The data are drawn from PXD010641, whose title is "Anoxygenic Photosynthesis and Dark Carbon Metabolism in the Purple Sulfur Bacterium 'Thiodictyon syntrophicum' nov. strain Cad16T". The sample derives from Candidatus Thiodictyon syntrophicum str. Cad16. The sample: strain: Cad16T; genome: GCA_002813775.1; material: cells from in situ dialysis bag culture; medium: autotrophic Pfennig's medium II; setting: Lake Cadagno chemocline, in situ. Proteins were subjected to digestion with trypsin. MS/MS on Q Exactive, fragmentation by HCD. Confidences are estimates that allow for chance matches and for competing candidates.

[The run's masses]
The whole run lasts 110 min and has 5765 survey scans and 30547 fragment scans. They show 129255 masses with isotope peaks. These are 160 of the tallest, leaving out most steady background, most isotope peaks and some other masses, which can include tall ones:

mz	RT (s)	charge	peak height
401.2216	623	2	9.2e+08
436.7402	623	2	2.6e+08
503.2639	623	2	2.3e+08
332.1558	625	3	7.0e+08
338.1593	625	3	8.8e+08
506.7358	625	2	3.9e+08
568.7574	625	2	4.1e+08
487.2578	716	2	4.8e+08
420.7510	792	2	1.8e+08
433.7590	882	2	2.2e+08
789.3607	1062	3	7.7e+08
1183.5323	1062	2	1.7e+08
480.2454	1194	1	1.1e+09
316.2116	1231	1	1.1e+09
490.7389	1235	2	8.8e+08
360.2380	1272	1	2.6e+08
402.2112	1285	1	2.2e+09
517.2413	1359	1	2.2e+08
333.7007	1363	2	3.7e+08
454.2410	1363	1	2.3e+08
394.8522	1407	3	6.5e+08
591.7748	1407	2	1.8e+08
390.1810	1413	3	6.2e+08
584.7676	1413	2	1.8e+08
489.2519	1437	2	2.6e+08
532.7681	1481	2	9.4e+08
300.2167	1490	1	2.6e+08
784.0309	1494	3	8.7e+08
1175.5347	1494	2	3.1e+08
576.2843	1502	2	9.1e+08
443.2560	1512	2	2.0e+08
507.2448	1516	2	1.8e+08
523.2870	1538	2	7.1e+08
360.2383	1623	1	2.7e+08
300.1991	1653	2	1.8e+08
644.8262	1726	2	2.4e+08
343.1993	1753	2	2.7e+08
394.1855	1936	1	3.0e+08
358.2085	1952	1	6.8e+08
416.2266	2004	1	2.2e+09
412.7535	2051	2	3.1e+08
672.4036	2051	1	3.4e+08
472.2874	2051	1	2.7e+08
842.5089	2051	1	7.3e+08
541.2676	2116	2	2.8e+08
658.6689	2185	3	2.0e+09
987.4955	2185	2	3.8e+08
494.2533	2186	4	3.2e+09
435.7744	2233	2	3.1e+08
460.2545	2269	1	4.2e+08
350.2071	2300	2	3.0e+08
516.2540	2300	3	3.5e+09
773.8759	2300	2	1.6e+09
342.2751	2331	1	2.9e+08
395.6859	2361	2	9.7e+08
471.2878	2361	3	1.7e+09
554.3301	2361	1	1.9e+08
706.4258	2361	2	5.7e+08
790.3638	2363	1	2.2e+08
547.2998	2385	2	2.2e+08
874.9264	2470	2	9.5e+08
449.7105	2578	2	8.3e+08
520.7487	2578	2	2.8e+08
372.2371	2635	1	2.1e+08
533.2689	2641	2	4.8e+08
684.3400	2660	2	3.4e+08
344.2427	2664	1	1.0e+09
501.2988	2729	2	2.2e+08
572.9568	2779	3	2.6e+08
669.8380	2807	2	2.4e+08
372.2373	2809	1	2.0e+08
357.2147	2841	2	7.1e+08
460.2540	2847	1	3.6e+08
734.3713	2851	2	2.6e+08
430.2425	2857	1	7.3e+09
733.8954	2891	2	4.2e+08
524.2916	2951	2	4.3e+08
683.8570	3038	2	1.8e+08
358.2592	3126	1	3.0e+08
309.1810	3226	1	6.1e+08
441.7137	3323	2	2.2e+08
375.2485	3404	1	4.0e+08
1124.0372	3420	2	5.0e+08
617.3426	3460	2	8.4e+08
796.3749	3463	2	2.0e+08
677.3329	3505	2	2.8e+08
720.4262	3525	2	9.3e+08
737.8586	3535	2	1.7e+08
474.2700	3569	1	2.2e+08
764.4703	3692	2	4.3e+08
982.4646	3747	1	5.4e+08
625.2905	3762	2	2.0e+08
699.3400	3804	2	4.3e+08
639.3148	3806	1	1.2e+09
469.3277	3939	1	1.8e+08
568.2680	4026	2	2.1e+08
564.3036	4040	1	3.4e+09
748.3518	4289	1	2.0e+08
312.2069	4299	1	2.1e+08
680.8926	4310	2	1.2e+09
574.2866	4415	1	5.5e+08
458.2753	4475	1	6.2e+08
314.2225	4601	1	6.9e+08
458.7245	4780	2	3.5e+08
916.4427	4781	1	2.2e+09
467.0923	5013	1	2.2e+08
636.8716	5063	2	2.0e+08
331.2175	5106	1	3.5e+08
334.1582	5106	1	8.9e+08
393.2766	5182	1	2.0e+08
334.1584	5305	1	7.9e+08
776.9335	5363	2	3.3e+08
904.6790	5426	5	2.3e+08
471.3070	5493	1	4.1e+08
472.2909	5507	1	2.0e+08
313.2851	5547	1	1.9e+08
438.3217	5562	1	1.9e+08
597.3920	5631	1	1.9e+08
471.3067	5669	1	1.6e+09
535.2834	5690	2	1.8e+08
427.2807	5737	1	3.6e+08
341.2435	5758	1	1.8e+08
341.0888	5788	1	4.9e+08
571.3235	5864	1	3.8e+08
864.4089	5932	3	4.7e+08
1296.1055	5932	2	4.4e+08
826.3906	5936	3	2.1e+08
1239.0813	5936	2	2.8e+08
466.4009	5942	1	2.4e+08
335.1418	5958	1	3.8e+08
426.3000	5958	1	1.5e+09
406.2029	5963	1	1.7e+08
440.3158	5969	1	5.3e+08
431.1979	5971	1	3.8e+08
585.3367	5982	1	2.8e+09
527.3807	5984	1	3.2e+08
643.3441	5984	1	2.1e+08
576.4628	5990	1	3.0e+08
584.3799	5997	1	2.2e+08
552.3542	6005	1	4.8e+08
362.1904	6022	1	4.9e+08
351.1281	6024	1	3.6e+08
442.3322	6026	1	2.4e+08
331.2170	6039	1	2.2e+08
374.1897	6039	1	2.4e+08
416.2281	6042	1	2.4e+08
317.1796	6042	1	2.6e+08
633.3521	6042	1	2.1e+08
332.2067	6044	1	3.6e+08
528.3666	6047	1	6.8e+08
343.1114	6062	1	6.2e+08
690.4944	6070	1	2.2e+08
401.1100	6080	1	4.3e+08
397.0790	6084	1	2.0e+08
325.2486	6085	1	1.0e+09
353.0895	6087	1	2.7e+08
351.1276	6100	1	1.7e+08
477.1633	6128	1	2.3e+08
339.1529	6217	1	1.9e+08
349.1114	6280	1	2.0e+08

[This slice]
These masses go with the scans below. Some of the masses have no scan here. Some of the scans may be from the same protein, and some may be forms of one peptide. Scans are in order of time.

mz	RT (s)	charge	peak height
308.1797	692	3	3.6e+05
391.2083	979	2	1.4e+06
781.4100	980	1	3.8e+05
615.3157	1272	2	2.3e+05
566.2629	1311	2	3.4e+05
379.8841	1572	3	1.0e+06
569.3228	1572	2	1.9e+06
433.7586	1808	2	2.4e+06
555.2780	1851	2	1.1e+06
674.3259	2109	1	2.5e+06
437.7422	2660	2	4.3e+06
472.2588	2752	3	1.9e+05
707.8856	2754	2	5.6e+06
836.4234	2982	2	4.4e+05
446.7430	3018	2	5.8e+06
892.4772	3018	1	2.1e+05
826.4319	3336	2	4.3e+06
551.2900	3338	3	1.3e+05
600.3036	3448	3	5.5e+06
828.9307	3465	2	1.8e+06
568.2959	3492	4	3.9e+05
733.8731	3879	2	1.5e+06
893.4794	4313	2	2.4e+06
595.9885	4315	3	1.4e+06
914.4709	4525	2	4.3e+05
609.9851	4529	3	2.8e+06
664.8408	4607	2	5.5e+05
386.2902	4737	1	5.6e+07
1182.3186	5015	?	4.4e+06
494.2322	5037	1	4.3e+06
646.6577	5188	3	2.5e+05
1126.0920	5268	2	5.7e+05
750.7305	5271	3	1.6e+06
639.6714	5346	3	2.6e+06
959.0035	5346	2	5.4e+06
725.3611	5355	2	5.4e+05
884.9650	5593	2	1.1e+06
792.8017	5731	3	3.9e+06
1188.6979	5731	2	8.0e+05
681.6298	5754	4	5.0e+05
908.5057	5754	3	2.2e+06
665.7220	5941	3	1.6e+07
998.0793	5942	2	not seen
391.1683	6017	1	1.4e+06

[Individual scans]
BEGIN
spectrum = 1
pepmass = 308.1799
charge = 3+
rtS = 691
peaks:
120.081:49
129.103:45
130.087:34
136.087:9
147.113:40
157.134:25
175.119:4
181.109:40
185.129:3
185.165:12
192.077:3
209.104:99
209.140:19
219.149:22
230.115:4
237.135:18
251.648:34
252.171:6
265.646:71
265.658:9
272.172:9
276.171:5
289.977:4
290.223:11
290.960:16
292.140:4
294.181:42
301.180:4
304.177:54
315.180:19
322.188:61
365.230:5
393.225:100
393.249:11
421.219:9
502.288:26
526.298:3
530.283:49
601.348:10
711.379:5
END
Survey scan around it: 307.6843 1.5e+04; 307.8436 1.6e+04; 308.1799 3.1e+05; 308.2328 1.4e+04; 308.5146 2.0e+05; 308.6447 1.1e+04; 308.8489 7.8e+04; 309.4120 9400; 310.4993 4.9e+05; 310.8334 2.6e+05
Likeliest peptide: HALAHVFK (0.99)
Peak labels: 147.113: y1, 294.181: y2, 393.249: y3, 265.658: y4++, 601.348: y5, 301.180: y5++, 209.104: b2, 322.188: b3, 393.225: b4, 530.283: b5, 265.646: b5++, 315.180: b6++, 129.103: y1-H2O, 130.087: y1-NH3, 276.171: y2-H2O, 304.177: b3-H2O, 181.109: a2, 365.230: a4, 502.288: a5, 157.134: int(AL-CO), 185.129: int(AL), 209.140: int(HV-CO), 237.135: int(HV), 120.081: imm F

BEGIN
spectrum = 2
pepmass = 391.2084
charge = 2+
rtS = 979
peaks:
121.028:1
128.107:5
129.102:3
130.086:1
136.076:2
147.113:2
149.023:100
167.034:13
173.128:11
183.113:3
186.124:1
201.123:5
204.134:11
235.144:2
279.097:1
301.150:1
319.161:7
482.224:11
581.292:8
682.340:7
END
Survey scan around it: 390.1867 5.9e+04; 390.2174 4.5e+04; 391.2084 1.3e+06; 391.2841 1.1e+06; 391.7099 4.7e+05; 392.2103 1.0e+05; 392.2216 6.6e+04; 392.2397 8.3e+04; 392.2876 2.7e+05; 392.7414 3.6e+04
Likeliest peptide: VTVYDGK (0.99)
Peak labels: 147.113: y1, 204.134: y2, 319.161: y3, 482.224: y4, 581.292: y5, 682.340: y6, 201.123: b2, 129.102: y1-H2O, 130.086: y1-NH3, 186.124: y2-H2O, 301.150: y3-H2O, 183.113: b2-H2O, 173.128: a2, 136.076: imm Y

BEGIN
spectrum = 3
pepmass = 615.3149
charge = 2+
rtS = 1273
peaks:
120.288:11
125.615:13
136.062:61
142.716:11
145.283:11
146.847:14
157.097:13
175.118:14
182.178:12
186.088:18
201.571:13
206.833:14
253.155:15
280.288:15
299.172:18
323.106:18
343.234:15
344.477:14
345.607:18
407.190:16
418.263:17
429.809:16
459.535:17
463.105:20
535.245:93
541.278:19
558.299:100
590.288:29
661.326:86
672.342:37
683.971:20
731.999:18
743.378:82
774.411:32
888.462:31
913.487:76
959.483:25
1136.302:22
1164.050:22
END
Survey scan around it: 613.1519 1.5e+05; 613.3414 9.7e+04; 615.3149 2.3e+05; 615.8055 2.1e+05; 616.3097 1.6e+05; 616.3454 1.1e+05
Likeliest peptide: GASTGLANPTANR (0.90)
Peak labels: 175.118: y1, 558.299: y5, 743.378: y7, 913.487: y9, 541.278: y5-NH3, 299.172: int(LAN)

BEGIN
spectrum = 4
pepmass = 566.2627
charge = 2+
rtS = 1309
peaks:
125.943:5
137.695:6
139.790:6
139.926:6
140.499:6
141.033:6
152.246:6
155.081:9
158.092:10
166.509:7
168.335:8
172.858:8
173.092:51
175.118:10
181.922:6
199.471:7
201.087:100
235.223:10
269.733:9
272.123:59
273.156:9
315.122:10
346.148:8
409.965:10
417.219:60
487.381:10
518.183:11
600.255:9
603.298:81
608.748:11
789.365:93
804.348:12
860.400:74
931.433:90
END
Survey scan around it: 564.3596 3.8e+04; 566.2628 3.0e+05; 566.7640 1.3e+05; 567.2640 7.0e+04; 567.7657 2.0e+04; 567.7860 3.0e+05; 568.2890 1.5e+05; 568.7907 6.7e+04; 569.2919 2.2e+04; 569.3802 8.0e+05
Likeliest peptide: AEAAGEWGANR (0.99)
Peak labels: 175.118: y1, 417.219: y4, 603.298: y5, 789.365: y7, 860.400: y8, 931.433: y9, 201.087: b2, 272.123: b3, 158.092: y1-NH3, 173.092: a2

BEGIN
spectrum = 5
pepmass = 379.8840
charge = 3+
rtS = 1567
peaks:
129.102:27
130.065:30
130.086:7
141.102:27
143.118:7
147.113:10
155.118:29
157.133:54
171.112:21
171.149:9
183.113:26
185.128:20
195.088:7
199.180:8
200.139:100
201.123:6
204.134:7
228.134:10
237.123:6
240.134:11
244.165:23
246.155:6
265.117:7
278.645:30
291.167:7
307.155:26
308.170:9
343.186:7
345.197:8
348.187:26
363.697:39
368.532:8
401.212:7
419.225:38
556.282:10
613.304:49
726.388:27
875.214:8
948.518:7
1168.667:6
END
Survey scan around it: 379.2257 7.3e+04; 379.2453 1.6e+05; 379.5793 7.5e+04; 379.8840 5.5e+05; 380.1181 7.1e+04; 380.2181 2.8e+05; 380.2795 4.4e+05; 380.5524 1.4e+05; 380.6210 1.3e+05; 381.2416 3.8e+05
Likeliest peptide: NIALLGHAGSGK (0.99)
Peak labels: 147.113: y1, 204.134: y2, 291.167: y3, 348.187: y4, 419.225: y5, 556.282: y6, 278.645: y6++, 613.304: y7, 307.155: y7++, 726.388: y8, 363.697: y8++, 228.134: b2, 129.102: y1-H2O, 130.086: y1-NH3, 401.212: y5-H2O, 200.139: a2, 143.118: int(LG-CO), 157.133: int(IA-CO), 171.112: int(LG), 185.128: int(IA), 195.088: int(GH), 308.170: int(LGH)

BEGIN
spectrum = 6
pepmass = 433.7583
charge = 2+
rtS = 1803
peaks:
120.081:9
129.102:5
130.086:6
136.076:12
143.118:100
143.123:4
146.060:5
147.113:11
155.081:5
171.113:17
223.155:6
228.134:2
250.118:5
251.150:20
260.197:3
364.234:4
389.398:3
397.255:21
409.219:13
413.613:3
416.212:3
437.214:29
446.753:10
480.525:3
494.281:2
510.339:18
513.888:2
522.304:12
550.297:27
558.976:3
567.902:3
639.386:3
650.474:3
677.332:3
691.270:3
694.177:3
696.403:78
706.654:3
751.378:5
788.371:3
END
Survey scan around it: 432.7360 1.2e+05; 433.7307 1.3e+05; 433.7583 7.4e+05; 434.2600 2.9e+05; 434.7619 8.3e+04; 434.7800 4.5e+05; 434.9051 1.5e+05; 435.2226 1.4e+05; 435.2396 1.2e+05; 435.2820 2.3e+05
Likeliest peptide: GLGELHLK (0.99)
Peak labels: 147.113: y1, 260.197: y2, 397.255: y3, 510.339: y4, 639.386: y5, 696.403: y6, 171.113: b2, 228.134: b3, 129.102: y1-H2O, 130.086: y1-NH3, 143.118: a2, 223.155: int(LH-CO), 251.150: int(LH), 364.234: int(LHL), 437.214: int(GELH)

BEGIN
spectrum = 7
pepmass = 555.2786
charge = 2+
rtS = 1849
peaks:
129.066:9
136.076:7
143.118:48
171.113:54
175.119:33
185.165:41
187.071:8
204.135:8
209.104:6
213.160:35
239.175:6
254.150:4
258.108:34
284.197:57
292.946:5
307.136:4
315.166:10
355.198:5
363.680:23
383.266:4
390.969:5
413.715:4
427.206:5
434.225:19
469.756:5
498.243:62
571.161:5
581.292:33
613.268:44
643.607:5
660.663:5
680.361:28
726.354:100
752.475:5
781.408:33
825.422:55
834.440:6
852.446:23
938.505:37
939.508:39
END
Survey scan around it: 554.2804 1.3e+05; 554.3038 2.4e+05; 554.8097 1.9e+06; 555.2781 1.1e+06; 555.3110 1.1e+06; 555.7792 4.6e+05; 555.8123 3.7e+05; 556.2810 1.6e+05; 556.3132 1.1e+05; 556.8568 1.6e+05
Likeliest peptide: AGEATVFTEGK (0.99)
Peak labels: 204.135: y2, 434.225: y4, 581.292: y5, 680.361: y6, 781.408: y7, 852.446: y8, 129.066: b2, 258.108: b3, 315.166: y3-H2O, 834.440: y8-H2O
Probable second peptide in the scan: AVIVLDAHDR (2+, m/z 554.81): 171.113: b2, 175.119: y1, 284.197: b3, 383.266: b4, 427.206: y3, 498.243: y4, 613.268: y5, 726.354: y6, 825.422: y7, 938.505: y8

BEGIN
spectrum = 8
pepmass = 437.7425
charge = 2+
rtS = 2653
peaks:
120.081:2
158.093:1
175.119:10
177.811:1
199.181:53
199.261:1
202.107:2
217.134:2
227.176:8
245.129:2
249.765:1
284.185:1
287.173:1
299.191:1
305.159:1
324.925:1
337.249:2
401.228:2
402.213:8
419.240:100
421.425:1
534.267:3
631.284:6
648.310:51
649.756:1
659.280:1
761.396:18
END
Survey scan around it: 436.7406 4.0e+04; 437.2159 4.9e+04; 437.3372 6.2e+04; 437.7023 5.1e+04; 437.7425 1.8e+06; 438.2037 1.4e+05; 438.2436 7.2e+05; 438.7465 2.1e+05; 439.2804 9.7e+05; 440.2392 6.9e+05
Likeliest peptide: IINDPFR (0.99)
Peak labels: 175.119: y1, 419.240: y3, 534.267: y4, 648.310: y5, 761.396: y6, 227.176: b2, 158.093: y1-NH3, 305.159: y2-NH3, 401.228: y3-H2O, 402.213: y3-NH3, 631.284: y5-NH3, 199.181: a2, 217.134: int(PF-CO), 245.129: int(PF), 120.081: imm F

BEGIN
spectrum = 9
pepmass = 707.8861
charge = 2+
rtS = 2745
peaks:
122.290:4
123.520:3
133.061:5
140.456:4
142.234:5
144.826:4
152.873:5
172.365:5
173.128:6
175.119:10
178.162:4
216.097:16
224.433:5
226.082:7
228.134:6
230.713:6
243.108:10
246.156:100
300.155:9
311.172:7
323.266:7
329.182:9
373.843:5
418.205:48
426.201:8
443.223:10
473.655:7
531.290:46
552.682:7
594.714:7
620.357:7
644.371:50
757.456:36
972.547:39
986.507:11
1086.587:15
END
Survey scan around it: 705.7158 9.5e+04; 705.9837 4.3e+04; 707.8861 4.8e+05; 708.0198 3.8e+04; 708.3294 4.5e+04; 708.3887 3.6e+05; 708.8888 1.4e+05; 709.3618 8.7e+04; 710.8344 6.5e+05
Likeliest peptide: ISQNSQLLIGDAR (0.99)
Peak labels: 175.119: y1, 246.156: y2, 418.205: y4, 531.290: y5, 644.371: y6, 757.456: y7, 972.547: y9, 1086.587: y10, 329.182: b3, 443.223: b4, 311.172: b3-H2O, 426.201: b4-NH3, 173.128: a2, 216.097: int(SQ), 243.108: int(QN)

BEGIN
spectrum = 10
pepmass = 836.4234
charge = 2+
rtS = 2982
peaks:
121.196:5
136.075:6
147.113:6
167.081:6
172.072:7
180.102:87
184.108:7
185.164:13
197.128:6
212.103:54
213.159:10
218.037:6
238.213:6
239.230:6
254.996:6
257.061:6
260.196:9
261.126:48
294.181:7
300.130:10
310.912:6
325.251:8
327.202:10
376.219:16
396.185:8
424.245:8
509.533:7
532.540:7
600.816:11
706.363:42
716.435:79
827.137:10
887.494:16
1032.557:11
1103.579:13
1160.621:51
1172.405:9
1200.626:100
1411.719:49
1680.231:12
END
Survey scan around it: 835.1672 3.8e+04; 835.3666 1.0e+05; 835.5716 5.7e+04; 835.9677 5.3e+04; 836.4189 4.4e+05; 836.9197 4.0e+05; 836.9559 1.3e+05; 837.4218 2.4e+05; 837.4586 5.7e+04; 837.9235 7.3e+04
Likeliest peptide: LM[Oxidation]PNPSEGNPPVYLK (0.99)
Peak labels: 147.113: y1, 260.196: y2, 716.435: y6, 887.494: y8, 1103.579: y10, 1200.626: y11, 600.816: y11++, 1411.719: y13, 706.363: y13++, 261.126: b2, 197.128: b2-CH4SO, 294.181: b3-CH4SO, 172.072: int(GN), 184.108: int(PN-CO), 212.103: int(PN), 396.185: int(PNPS), 136.075: imm Y
Probable second peptide in the scan: IVNGQGADTDIVIASAK (2+, m/z 836.45): 213.159: b2, 327.202: b3, 376.219: y4, 1032.557: y10, 1160.621: y12

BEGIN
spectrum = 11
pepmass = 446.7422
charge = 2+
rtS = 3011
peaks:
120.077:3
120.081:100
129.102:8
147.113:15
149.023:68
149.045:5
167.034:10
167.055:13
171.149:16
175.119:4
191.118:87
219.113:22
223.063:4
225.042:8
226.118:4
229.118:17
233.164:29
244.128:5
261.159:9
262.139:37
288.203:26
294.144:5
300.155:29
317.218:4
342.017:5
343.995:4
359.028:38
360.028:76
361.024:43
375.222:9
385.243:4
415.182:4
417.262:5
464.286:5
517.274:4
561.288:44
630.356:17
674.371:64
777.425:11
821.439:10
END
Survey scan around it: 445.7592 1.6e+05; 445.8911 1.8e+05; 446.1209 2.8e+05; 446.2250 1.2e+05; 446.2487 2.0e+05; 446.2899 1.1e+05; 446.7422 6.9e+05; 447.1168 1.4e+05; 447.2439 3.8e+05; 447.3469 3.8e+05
Likeliest peptide: AFIDAIDK (0.99)
Peak labels: 147.113: y1, 262.139: y2, 375.222: y3, 561.288: y5, 674.371: y6, 821.439: y7, 219.113: b2, 129.102: y1-H2O, 244.128: y2-H2O, 191.118: a2, 229.118: int(ID), 233.164: int(FI-CO), 261.159: int(FI), 300.155: int(IDA), 415.182: int(DAID), 120.081: imm F

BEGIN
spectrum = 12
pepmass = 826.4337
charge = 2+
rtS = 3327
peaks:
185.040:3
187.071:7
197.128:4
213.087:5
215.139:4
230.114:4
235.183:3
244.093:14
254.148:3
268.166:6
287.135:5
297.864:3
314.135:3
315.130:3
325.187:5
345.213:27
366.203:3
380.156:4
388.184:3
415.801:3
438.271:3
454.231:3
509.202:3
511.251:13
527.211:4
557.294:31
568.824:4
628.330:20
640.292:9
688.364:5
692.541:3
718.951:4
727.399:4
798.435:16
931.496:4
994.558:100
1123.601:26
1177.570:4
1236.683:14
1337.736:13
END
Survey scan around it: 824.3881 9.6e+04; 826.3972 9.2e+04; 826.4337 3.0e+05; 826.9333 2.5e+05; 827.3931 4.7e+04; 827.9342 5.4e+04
Likeliest peptide: GEGATLEPVAVAPDPTK (0.99)
Peak labels: 345.213: y3, 557.294: y5, 628.330: y6, 727.399: y7, 798.435: y8, 994.558: y10, 1123.601: y11, 1236.683: y12, 1337.736: y13, 187.071: b2, 244.093: b3, 315.130: b4, 511.251: b6-H2O, 640.292: b7-H2O, 287.135: a4, 197.128: int(PV), 213.087: int(PD), 215.139: int(TL), 230.114: int(GAT), 268.166: int(PVA), 314.135: int(DPT), 438.271: int(PVAVA)

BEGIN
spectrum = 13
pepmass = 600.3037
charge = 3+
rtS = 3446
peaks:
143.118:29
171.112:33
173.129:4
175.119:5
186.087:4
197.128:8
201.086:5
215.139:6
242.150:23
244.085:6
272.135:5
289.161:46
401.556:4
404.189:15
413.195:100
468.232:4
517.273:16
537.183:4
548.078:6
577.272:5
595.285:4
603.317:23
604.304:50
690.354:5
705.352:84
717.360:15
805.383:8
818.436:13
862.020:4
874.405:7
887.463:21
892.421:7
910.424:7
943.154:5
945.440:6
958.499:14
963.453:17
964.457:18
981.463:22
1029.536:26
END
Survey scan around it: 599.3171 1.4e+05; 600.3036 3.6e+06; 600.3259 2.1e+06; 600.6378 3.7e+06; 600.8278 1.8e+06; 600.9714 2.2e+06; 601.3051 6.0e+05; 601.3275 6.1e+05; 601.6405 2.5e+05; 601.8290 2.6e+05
Likeliest peptide: ELQHSLDSAITSLDNR (0.99)
Peak labels: 175.119: y1, 289.161: y2, 404.189: y3, 517.273: y4, 604.304: y5, 705.352: y6, 818.436: y7, 595.285: b5, 910.424: b8, 981.463: b9, 272.135: y2-NH3, 958.499: y9-H2O, 577.272: b5-H2O, 690.354: b6-H2O, 805.383: b7-H2O, 892.421: b8-H2O, 963.453: b9-H2O, 215.139: a2, 242.150: int(LQ), 964.457: b9-H2O isotope

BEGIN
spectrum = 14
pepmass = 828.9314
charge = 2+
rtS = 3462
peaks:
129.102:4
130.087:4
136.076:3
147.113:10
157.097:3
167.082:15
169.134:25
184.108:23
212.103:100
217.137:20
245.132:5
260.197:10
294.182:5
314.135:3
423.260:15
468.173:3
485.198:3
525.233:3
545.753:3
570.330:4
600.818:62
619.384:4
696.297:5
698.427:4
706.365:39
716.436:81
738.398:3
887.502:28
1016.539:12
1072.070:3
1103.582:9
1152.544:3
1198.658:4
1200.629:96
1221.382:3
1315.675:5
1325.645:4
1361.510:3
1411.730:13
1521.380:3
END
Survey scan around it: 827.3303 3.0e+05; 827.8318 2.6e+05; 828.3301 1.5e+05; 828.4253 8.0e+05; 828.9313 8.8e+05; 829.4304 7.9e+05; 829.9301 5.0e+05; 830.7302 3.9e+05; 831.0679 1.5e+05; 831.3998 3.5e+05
Likeliest peptide: LMPNPSEGNPPVYLK with an M+1 precursor (0.99)
Peak labels: 147.113: y1, 260.197: y2, 423.260: y3, 619.384: y5, 716.436: y6, 887.502: y8, 1016.539: y9, 1103.582: y10, 1200.629: y11, 600.818: y11++, 1411.730: y13, 706.365: y13++, 245.132: b2, 129.102: y1-H2O, 130.087: y1-NH3, 217.137: a2, 184.108: int(PN-CO), 212.103: int(PN), 294.182: int(PPV), 314.135: int(PSE), 485.198: int(PSEGN), 525.233: int(PNPSE), 570.330: int(PPVYL), 136.076: imm Y

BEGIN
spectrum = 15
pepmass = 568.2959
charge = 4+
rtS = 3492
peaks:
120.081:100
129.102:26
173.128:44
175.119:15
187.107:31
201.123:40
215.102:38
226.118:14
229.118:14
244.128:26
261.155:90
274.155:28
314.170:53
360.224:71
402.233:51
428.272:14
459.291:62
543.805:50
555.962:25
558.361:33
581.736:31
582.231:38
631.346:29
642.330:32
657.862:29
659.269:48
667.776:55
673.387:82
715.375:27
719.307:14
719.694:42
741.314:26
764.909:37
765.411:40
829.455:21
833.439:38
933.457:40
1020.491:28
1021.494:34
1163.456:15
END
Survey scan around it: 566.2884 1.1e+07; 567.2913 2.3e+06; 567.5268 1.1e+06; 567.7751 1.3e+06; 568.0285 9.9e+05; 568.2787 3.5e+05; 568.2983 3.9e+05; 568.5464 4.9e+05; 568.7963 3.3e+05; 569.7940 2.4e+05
Likeliest peptide: LSEQFHVDVETRPPSIPYR (0.99)
Peak labels: 175.119: y1, 829.455: y7, 543.805: y9++, 657.862: y11++, 715.375: y12++, 764.909: y13++, 833.439: y14++, 555.962: y14+++, 719.694: y18+++, 201.123: b2, 173.128: a2, 314.170: int(VDV), 120.081: imm F, 765.411: y13++ isotope

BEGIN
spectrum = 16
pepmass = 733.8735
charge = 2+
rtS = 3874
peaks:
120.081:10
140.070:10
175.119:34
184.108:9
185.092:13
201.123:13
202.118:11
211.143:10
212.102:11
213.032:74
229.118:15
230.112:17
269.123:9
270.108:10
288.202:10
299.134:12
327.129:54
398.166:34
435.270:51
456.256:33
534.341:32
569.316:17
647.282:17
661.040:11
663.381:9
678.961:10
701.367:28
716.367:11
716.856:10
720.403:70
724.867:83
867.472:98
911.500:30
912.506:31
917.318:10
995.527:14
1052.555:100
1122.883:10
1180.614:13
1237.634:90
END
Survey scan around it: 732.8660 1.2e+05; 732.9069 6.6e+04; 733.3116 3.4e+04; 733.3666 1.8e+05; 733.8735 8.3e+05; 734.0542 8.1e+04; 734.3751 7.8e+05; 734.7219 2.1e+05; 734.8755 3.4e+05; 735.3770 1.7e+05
Likeliest peptide: QTGGAGQFGEVFLR (0.99)
Peak labels: 175.119: y1, 288.202: y2, 435.270: y3, 534.341: y4, 663.381: y5, 720.403: y6, 867.472: y7, 995.527: y8, 1052.555: y9, 1180.614: y11, 1237.634: y12, 230.112: b2, 212.102: b2-H2O, 269.123: b3-H2O, 270.108: b3-NH3, 327.129: b4-NH3, 398.166: b5-NH3, 202.118: a2, 724.867: prec-H2O++, 201.123: int(EV-CO), 229.118: int(EV), 120.081: imm F

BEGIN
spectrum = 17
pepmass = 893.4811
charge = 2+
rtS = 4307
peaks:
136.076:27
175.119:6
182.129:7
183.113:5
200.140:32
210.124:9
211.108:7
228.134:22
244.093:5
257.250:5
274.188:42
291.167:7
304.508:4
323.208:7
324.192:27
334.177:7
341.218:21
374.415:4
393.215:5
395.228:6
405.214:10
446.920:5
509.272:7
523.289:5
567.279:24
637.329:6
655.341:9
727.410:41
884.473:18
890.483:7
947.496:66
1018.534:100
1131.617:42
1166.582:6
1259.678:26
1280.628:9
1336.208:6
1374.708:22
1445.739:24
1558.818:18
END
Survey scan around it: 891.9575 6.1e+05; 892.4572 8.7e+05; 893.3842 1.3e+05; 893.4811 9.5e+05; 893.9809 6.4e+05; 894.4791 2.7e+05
Likeliest peptide: QVLADGAIAGYPLQDVR (0.99)
Peak labels: 175.119: y1, 274.188: y2, 727.410: y6, 947.496: y8, 1018.534: y9, 1131.617: y10, 1259.678: y12, 1374.708: y13, 1445.739: y14, 1558.818: y15, 228.134: b2, 341.218: b3, 655.341: b7, 210.124: b2-H2O, 211.108: b2-NH3, 323.208: b3-H2O, 324.192: b3-NH3, 395.228: b4-NH3, 509.272: b5-H2O, 567.279: b6-NH3, 637.329: b7-H2O, 200.140: a2, 884.473: prec-H2O++, 244.093: int(QD), 405.214: int(IAGY), 136.076: imm Y

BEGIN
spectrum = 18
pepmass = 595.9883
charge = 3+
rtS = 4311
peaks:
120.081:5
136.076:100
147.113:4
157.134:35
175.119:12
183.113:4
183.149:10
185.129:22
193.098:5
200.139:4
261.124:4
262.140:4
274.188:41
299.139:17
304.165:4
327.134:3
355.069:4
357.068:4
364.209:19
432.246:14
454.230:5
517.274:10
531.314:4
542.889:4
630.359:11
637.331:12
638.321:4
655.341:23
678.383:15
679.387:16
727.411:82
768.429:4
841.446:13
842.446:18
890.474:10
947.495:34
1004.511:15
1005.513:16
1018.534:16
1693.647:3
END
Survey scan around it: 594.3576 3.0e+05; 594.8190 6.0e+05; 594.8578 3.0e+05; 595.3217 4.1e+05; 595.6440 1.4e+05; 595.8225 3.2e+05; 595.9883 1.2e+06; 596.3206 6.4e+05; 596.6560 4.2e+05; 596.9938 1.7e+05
Same neutral mass as scan 17, at another charge and at about the same time. Shared peaks include that scan's b7, y1, y2, y6, y8 and y9.
Likeliest peptide: QVLADGAIAGYPLQDVR (0.99)
Peak labels: 175.119: y1, 274.188: y2, 517.274: y4, 630.359: y5, 727.411: y6, 364.209: y6++, 890.474: y7, 947.495: y8, 1018.534: y9, 655.341: b7, 768.429: b8, 637.331: b7-H2O, 638.321: b7-NH3, 200.139: a2, 261.124: int(YP), 454.230: int(PLQD), 136.076: imm Y
Probable second peptide in the scan: ALYYFVGIDK (2+, m/z 594.82): 147.113: y1, 185.129: b2, 262.140: y2, 432.246: y4, 531.314: y5, 678.383: y6, 841.446: y7, 1004.511: y8

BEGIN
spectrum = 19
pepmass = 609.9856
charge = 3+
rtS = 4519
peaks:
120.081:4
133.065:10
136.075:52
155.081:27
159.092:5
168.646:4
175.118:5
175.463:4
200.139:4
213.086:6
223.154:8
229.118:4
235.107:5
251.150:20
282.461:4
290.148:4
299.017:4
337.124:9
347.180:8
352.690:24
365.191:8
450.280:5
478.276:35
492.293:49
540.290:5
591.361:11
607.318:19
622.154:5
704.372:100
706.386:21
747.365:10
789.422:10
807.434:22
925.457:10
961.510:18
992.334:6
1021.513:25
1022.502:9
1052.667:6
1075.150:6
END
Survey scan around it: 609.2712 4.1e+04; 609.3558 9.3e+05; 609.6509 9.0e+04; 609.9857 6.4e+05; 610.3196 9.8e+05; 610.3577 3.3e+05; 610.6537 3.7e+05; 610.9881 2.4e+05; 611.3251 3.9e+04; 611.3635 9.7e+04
Likeliest peptide: HINIIDTPGYPDFLGR (0.99)
Peak labels: 175.118: y1, 492.293: y4, 607.318: y5, 704.372: y6, 352.690: y6++, 1021.513: y9, 251.150: b2, 365.191: b3, 478.276: b4, 591.361: b5, 706.386: b6, 807.434: b7, 961.510: b9, 347.180: b3-H2O, 789.422: b7-H2O, 223.154: a2, 450.280: a4, 155.081: int(PG), 213.086: int(PD), 229.118: int(ID), 120.081: imm F, 136.075: imm Y

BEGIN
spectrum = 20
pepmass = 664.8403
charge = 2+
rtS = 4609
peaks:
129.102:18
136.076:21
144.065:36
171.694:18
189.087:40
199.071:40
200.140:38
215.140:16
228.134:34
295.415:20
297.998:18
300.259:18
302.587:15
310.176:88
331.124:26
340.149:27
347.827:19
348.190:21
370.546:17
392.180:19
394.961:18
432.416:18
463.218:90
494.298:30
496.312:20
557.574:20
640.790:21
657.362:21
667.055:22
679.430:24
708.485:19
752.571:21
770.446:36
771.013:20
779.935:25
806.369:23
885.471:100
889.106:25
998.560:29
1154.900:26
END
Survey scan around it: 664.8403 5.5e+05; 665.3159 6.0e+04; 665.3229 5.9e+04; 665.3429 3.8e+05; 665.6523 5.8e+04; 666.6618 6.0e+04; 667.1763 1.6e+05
Likeliest peptide: DTNLDLYAIYK (0.99)
Peak labels: 310.176: y2, 494.298: y4, 657.362: y5, 770.446: y6, 885.471: y7, 998.560: y8, 331.124: b3, 129.102: y1-H2O, 199.071: b2-H2O, 189.087: a2, 348.190: int(LYA), 392.180: int(DLY), 463.218: int(DLYA), 136.076: imm Y

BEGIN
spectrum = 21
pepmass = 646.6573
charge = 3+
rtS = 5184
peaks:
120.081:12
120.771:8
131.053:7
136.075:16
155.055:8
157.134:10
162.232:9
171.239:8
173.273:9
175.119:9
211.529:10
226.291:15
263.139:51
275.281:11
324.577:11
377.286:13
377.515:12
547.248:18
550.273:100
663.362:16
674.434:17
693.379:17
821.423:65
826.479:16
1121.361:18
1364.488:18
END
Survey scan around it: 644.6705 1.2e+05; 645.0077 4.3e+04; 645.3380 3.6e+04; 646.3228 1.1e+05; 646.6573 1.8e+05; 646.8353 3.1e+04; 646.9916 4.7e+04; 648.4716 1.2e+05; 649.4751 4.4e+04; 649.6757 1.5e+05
Likeliest peptide: VNFDAVNQDISALGFNGR with an M+1 precursor (0.90)
Peak labels: 175.119: y1, 550.273: y5, 663.362: y6, 821.423: y8, 547.248: b5, 120.081: imm F

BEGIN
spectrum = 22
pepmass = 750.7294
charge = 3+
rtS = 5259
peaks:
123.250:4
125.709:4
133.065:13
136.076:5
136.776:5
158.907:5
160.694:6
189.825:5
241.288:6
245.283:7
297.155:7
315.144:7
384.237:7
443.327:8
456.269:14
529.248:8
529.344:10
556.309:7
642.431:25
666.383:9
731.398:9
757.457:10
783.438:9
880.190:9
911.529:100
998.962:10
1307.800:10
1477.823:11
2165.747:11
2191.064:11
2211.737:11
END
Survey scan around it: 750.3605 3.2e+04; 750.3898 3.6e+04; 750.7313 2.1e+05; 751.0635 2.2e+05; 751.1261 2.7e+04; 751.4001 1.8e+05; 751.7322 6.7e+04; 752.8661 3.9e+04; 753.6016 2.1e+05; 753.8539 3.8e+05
Likeliest peptide: LNGNEQIEVADGVPGDILAVAR (0.60)
Peak labels: 529.344: y5, 642.431: y6, 757.457: y7, 911.529: y9, 456.269: y9++

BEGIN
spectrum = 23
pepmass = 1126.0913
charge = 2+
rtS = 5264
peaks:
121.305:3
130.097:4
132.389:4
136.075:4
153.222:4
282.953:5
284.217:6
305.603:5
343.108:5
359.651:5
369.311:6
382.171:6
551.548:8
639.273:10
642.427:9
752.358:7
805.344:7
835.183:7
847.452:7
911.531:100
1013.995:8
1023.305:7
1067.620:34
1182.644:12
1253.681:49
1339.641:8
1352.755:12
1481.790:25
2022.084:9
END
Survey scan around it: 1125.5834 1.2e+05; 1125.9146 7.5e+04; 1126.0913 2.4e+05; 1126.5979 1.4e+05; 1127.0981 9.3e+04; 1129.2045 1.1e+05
Likeliest peptide: LNGNEQIEVADGVPGDILAVAR with an M+1 precursor (0.90)
Peak labels: 642.427: y6, 911.531: y9, 1067.620: y11, 1182.644: y12, 1253.681: y13, 1352.755: y14, 1481.790: y15, 1339.641: b13, 382.171: b4-NH3, 639.273: b6-NH3, 752.358: b7-NH3

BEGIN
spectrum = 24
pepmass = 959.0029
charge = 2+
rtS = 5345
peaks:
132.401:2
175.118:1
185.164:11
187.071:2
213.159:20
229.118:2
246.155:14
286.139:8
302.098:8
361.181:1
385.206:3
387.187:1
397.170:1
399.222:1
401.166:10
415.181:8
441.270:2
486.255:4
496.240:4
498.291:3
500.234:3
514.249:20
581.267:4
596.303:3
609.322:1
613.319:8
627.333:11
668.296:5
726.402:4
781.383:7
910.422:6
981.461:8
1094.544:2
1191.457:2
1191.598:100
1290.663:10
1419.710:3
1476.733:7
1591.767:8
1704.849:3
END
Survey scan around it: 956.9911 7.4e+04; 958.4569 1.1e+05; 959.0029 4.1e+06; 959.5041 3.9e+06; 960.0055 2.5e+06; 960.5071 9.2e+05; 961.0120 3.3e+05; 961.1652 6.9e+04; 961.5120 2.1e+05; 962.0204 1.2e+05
Likeliest peptide: IVIDGEVPLAELSGYDAR (0.99)
Peak labels: 175.118: y1, 246.155: y2, 361.181: y3, 581.267: y5, 668.296: y6, 781.383: y7, 910.422: y8, 981.461: y9, 1094.544: y10, 1191.598: y11, 596.303: y11++, 1290.663: y12, 1419.710: y13, 1476.733: y14, 1591.767: y15, 1704.849: y16, 213.159: b2, 441.270: b4, 498.291: b5, 627.333: b6, 726.402: b7, 609.322: b6-H2O, 185.164: a2, 187.071: int(GE), 229.118: int(ID), 286.139: int(IDG), 302.098: int(DGE), 385.206: int(VIDG), 387.187: int(ELSG), 401.166: int(DGEV), 415.181: int(IDGE)

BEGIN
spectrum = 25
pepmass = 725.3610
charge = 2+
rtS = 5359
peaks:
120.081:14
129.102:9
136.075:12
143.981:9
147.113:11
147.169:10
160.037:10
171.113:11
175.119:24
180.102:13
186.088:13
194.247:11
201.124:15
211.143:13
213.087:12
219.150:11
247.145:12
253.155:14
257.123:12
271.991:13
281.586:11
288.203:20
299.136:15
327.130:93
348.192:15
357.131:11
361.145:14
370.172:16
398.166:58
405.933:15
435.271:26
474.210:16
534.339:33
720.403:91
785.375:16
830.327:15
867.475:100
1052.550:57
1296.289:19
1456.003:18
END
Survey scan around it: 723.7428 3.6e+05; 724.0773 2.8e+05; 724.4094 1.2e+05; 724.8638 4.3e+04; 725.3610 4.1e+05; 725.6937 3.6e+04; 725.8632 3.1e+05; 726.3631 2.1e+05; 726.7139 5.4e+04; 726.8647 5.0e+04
Relative to scan 16, the neutral mass is about 17.03 Da lighter. Recurring here: scan 16's y1, y2, y3, y4, y6, y7 and y9. Moved by the same mass: that scan's b2 to 213.087.
Likeliest peptide: [Gln->pyro-Glu]-QTGGAGQFGEVFLR (0.99)
Peak labels: 175.119: y1, 288.203: y2, 435.271: y3, 534.339: y4, 720.403: y6, 867.475: y7, 1052.550: y9, 213.087: b2, 327.130: b4, 398.166: b5, 299.136: a4, 370.172: a5, 186.088: int(GQ), 219.150: int(VF-CO), 247.145: int(VF), 257.123: int(AGQ), 120.081: imm F

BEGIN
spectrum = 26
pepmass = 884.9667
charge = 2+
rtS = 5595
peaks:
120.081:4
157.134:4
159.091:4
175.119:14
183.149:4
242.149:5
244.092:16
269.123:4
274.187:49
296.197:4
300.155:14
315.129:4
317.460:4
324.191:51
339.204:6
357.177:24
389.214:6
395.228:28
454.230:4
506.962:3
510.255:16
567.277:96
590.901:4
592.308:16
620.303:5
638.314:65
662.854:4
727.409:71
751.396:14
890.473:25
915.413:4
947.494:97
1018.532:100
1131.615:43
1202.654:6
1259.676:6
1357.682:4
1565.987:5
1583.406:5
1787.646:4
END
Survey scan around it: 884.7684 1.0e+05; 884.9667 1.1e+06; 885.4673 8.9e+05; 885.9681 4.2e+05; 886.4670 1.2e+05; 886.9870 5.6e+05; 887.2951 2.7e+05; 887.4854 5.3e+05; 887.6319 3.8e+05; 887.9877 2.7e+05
Against scan 18, this peptide measures about 17.02 Da lighter. Shared peaks include that scan's y1, y2, y6, y7, y8 and y9. Shifted by that mass: scan 18's b7 to 638.314, b8 to 751.396.
Likeliest peptide: [Gln->pyro-Glu]-QVLADGAIAGYPLQDVR (0.99)
Peak labels: 175.119: y1, 274.187: y2, 389.214: y3, 727.409: y6, 890.473: y7, 947.494: y8, 1018.532: y9, 1131.615: y10, 1202.654: y11, 1259.676: y12, 324.191: b3, 395.228: b4, 510.255: b5, 567.277: b6, 638.314: b7, 751.396: b8, 1357.682: y13-NH3, 620.303: b7-H2O, 296.197: a3, 242.149: int(LQ), 244.092: int(QD), 300.155: int(LAD), 315.129: int(ADGA), 339.204: int(PLQ), 357.177: int(LQD), 454.230: int(PLQD)

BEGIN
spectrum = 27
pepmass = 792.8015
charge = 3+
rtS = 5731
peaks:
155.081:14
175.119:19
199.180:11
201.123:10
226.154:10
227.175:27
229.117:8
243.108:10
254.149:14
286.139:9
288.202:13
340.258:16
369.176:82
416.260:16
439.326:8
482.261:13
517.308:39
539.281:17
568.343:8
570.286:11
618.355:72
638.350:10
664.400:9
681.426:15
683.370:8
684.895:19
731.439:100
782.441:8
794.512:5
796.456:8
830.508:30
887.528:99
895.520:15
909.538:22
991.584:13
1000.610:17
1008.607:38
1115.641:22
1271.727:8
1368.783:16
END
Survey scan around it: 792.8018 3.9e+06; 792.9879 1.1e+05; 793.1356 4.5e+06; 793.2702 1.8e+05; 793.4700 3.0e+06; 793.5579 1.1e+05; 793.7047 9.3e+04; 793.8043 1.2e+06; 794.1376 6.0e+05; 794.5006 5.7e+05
Likeliest peptide: LIIVNQIDVPGVDLGVLTTQIR (0.99)
Peak labels: 175.119: y1, 288.202: y2, 416.260: y3, 517.308: y4, 618.355: y5, 731.439: y6, 830.508: y7, 887.528: y8, 1000.610: y9, 1115.641: y10, 1271.727: y12, 1368.783: y13, 684.895: y13++, 227.175: b2, 340.258: b3, 439.326: b4, 681.426: b6, 794.512: b7, 909.538: b8, 1008.607: b9, 664.400: b6-NH3, 991.584: b9-NH3, 199.180: a2, 155.081: int(PG), 201.123: int(ID-CO), 229.117: int(ID), 243.108: int(NQ), 254.149: int(VPG), 286.139: int(DLG), 369.176: int(DVPG), 482.261: int(PGVDL), 539.281: int(PGVDLG)

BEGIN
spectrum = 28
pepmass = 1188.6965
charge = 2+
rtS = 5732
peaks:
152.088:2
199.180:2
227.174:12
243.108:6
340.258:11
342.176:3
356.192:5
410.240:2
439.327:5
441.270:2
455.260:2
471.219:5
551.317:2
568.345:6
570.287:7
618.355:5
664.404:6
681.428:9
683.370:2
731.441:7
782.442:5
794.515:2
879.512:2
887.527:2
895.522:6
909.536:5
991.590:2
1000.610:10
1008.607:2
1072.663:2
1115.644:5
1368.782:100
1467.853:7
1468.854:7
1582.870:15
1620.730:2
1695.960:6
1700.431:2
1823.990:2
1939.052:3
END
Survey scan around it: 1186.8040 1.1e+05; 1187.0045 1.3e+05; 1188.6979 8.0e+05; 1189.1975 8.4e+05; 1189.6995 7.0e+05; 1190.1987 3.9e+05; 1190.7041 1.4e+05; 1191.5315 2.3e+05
The same neutral mass as scan 27, in a different charge state and at about the same time. Shared peaks include scan 27's b8, b9, y5, y6, y8, y9, y10 and y13.
Likeliest peptide: LIIVNQIDVPGVDLGVLTTQIR (0.99)
Peak labels: 618.355: y5, 731.441: y6, 887.527: y8, 1000.610: y9, 1115.644: y10, 1368.782: y13, 1467.853: y14, 1582.870: y15, 1695.960: y16, 227.174: b2, 340.258: b3, 439.327: b4, 681.428: b6, 794.515: b7, 909.536: b8, 1008.607: b9, 664.404: b6-NH3, 991.590: b9-NH3, 199.180: a2, 243.108: int(NQ), 342.176: int(VNQ), 356.192: int(NQI), 455.260: int(IVNQ), 471.219: int(NQID), 1468.854: y14 isotope

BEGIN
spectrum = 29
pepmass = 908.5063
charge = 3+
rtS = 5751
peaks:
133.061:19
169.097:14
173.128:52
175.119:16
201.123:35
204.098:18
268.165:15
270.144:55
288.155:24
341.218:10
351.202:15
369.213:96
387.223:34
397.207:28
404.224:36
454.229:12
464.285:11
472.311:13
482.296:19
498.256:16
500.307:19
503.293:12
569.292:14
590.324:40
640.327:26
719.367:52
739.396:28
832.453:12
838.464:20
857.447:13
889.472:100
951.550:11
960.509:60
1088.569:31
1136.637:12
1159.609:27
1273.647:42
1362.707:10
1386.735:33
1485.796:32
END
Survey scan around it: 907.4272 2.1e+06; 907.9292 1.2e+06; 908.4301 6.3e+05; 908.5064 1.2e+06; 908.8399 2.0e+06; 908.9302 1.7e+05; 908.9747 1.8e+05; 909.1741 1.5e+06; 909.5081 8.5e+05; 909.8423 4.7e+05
Likeliest peptide: SISVLPAVETAAVVINAQAGIESVTQR (0.99)
Peak labels: 175.119: y1, 404.224: y3, 503.293: y4, 590.324: y5, 719.367: y6, 832.453: y7, 889.472: y8, 960.509: y9, 1088.569: y10, 1159.609: y11, 1273.647: y12, 1386.735: y13, 1485.796: y14, 201.123: b2, 288.155: b3, 387.223: b4, 500.307: b5, 270.144: b3-H2O, 369.213: b4-H2O, 482.296: b5-H2O, 173.128: a2, 472.311: a5, 169.097: int(PA), 268.165: int(PAV), 341.218: int(AAVV), 397.207: int(PAVE), 498.256: int(PAVET), 569.292: int(PAVETA)

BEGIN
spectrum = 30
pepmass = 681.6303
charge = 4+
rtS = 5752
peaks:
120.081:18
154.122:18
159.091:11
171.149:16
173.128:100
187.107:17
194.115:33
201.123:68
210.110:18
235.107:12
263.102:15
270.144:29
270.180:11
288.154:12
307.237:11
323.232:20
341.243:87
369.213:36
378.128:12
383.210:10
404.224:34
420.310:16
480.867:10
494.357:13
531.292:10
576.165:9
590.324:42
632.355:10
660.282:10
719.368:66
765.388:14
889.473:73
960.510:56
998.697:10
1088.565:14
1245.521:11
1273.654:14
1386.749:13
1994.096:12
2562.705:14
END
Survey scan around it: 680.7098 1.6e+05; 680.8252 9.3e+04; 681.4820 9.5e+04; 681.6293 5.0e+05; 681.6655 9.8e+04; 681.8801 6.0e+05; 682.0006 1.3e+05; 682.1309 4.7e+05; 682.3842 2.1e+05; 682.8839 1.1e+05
Same neutral mass as scan 29, in a different charge state and at about the same time. Shared peaks include that scan's b3, y3, y5, y6, y8, y9, y10 and y12.
Likeliest peptide: SISVLPAVETAAVVINAQAGIESVTQR (0.90)
Peak labels: 404.224: y3, 590.324: y5, 719.368: y6, 889.473: y8, 960.510: y9, 1088.565: y10, 1273.654: y12, 201.123: b2, 288.154: b3, 270.144: b3-H2O, 369.213: b4-H2O, 173.128: a2, 187.107: int(SV), 270.180: int(AVV)

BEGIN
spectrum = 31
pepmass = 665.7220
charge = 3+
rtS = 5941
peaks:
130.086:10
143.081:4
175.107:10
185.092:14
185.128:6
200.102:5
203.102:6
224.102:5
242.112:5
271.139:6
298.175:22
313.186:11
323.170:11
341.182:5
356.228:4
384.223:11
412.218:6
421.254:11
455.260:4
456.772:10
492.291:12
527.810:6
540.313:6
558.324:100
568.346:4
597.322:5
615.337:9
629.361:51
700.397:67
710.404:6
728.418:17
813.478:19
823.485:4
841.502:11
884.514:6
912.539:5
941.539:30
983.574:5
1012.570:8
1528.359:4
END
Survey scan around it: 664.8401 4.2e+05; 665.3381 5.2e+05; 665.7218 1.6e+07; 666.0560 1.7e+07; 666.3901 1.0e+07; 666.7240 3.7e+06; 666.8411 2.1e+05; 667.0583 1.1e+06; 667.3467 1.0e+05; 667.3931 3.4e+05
Likeliest peptide: TTLVEALLAAAGAIAAPGSVAK (0.99)
Peak labels: 558.324: y6, 629.361: y7, 700.397: y8, 813.478: y9, 884.514: y10, 941.539: y11, 1012.570: y12, 203.102: b2, 615.337: b6, 728.418: b7, 841.502: b8, 912.539: b9, 983.574: b10, 130.086: y1-NH3, 540.313: y6-H2O, 185.092: b2-H2O, 298.175: b3-H2O, 597.322: b6-H2O, 710.404: b7-H2O, 823.485: b8-H2O, 175.107: a2, 143.081: int(AA), 185.128: int(AL), 200.102: int(AAG), 224.102: int(PGS-H2O), 242.112: int(PGS), 271.139: int(AAAG), 313.186: int(AGAI), 341.182: int(PGSV), 412.218: int(PGSVA)

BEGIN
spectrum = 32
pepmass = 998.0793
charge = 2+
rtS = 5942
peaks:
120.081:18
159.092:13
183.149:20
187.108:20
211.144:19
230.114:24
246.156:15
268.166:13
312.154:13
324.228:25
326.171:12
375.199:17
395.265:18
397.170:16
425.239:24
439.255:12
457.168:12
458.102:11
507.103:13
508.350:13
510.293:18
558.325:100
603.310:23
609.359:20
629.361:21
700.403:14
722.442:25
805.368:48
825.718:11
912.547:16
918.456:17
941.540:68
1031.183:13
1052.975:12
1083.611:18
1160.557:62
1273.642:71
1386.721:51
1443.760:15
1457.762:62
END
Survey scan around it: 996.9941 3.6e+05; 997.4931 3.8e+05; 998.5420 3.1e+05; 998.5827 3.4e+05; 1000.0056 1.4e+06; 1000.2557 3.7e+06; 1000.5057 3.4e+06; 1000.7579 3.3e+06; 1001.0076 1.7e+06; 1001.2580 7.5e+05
Same neutral mass as scan 31, at another charge and at about the same time. Recurring here: that scan's b9, y6, y7, y8 and y11.
Likeliest peptide: TTLVEALLAAAGAIAAPGSVAK (0.60)
Peak labels: 558.325: y6, 629.361: y7, 700.403: y8, 941.540: y11, 1083.611: y13, 912.547: b9

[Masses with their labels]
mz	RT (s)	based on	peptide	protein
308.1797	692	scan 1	HALAHVFK	fusA
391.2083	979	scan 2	VTVYDGK	fusA
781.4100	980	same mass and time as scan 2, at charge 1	VTVYDGK	fusA
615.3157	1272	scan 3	GASTGLANPTANR	Alginate export domain-containing protein (A0A2K8UHH3)
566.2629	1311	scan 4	AEAAGEWGANR	Alginate export domain-containing protein (A0A2K8UHH3)
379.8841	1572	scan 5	NIALLGHAGSGK	fusA
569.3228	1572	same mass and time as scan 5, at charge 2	NIALLGHAGSGK	fusA
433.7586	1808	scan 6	GLGELHLK	fusA
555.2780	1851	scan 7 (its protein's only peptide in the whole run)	AGEATVFTEGK	Formaldehyde-activating enzyme (A0A2K8UJL4) (rests on one peptide)
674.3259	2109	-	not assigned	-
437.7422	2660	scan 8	IINDPFR	fusA
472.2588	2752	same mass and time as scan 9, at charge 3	ISQNSQLLIGDAR	fusA
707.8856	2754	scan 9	ISQNSQLLIGDAR	fusA
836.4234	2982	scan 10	LM[Oxidation]PNPSEGNPPVYLK	fusA
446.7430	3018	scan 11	AFIDAIDK	fusA
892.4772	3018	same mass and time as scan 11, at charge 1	AFIDAIDK	fusA
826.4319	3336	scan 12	GEGATLEPVAVAPDPTK	fusA
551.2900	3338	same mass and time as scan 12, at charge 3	GEGATLEPVAVAPDPTK	fusA
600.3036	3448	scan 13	ELQHSLDSAITSLDNR	fusA
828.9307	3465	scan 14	LMPNPSEGNPPVYLK with an M+1 precursor	fusA
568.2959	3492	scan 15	LSEQFHVDVETRPPSIPYR	fusA
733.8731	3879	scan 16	QTGGAGQFGEVFLR	fusA
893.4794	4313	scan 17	QVLADGAIAGYPLQDVR	fusA
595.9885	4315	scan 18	QVLADGAIAGYPLQDVR	fusA
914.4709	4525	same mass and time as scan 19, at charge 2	HINIIDTPGYPDFLGR	fusA
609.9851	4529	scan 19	HINIIDTPGYPDFLGR	fusA
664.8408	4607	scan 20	DTNLDLYAIYK	Alginate export domain-containing protein (A0A2K8UHH3)
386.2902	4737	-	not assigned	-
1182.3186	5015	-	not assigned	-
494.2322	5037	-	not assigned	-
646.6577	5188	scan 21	VNFDAVNQDISALGFNGR with an M+1 precursor	Alginate export domain-containing protein (A0A2K8UHH3)
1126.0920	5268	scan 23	LNGNEQIEVADGVPGDILAVAR with an M+1 precursor	fusA
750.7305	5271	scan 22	LNGNEQIEVADGVPGDILAVAR (uncertain)	fusA, if the peptide is right
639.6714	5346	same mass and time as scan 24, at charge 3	IVIDGEVPLAELSGYDAR	fusA
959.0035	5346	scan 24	IVIDGEVPLAELSGYDAR	fusA
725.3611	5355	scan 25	[Gln->pyro-Glu]-QTGGAGQFGEVFLR	fusA
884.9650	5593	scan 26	[Gln->pyro-Glu]-QVLADGAIAGYPLQDVR	fusA
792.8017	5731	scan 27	LIIVNQIDVPGVDLGVLTTQIR	fusA
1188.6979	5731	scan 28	LIIVNQIDVPGVDLGVLTTQIR	fusA
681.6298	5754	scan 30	SISVLPAVETAAVVINAQAGIESVTQR	fusA
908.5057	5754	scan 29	SISVLPAVETAAVVINAQAGIESVTQR	fusA
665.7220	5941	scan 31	TTLVEALLAAAGAIAAPGSVAK	fusA
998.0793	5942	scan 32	TTLVEALLAAAGAIAAPGSVAK (uncertain)	fusA, if the peptide is right
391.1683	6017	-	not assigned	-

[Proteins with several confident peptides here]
- Scans 1, 2, 5, 6, 8, 9, 10, 11, 12, 13, 14, 15, 16, 17, 18, 19, 23, 24, 25, 26, 27, 28, 29, 30 and 31: 19 peptides of Elongation factor G (fusA, A0A2K8UCW1, Candidatus Thiodictyon). These scans cover residues 11-44, 57-72, 75-117, 130-151, 259-305, 318-330, 341-362, 437-444, 450-468, 484-497, 532-555, 573-580 and 626-643 of its 681 residues. Scans 22 and 32 may belong here too.
- Scans 3, 4, 20 and 21: 4 peptides of Alginate export domain-containing protein (THSYN_28295, A0A2K8UHH3, Candidatus Thiodictyon). These scans cover residues 42-54, 222-232 and 279-307 of its 467 residues.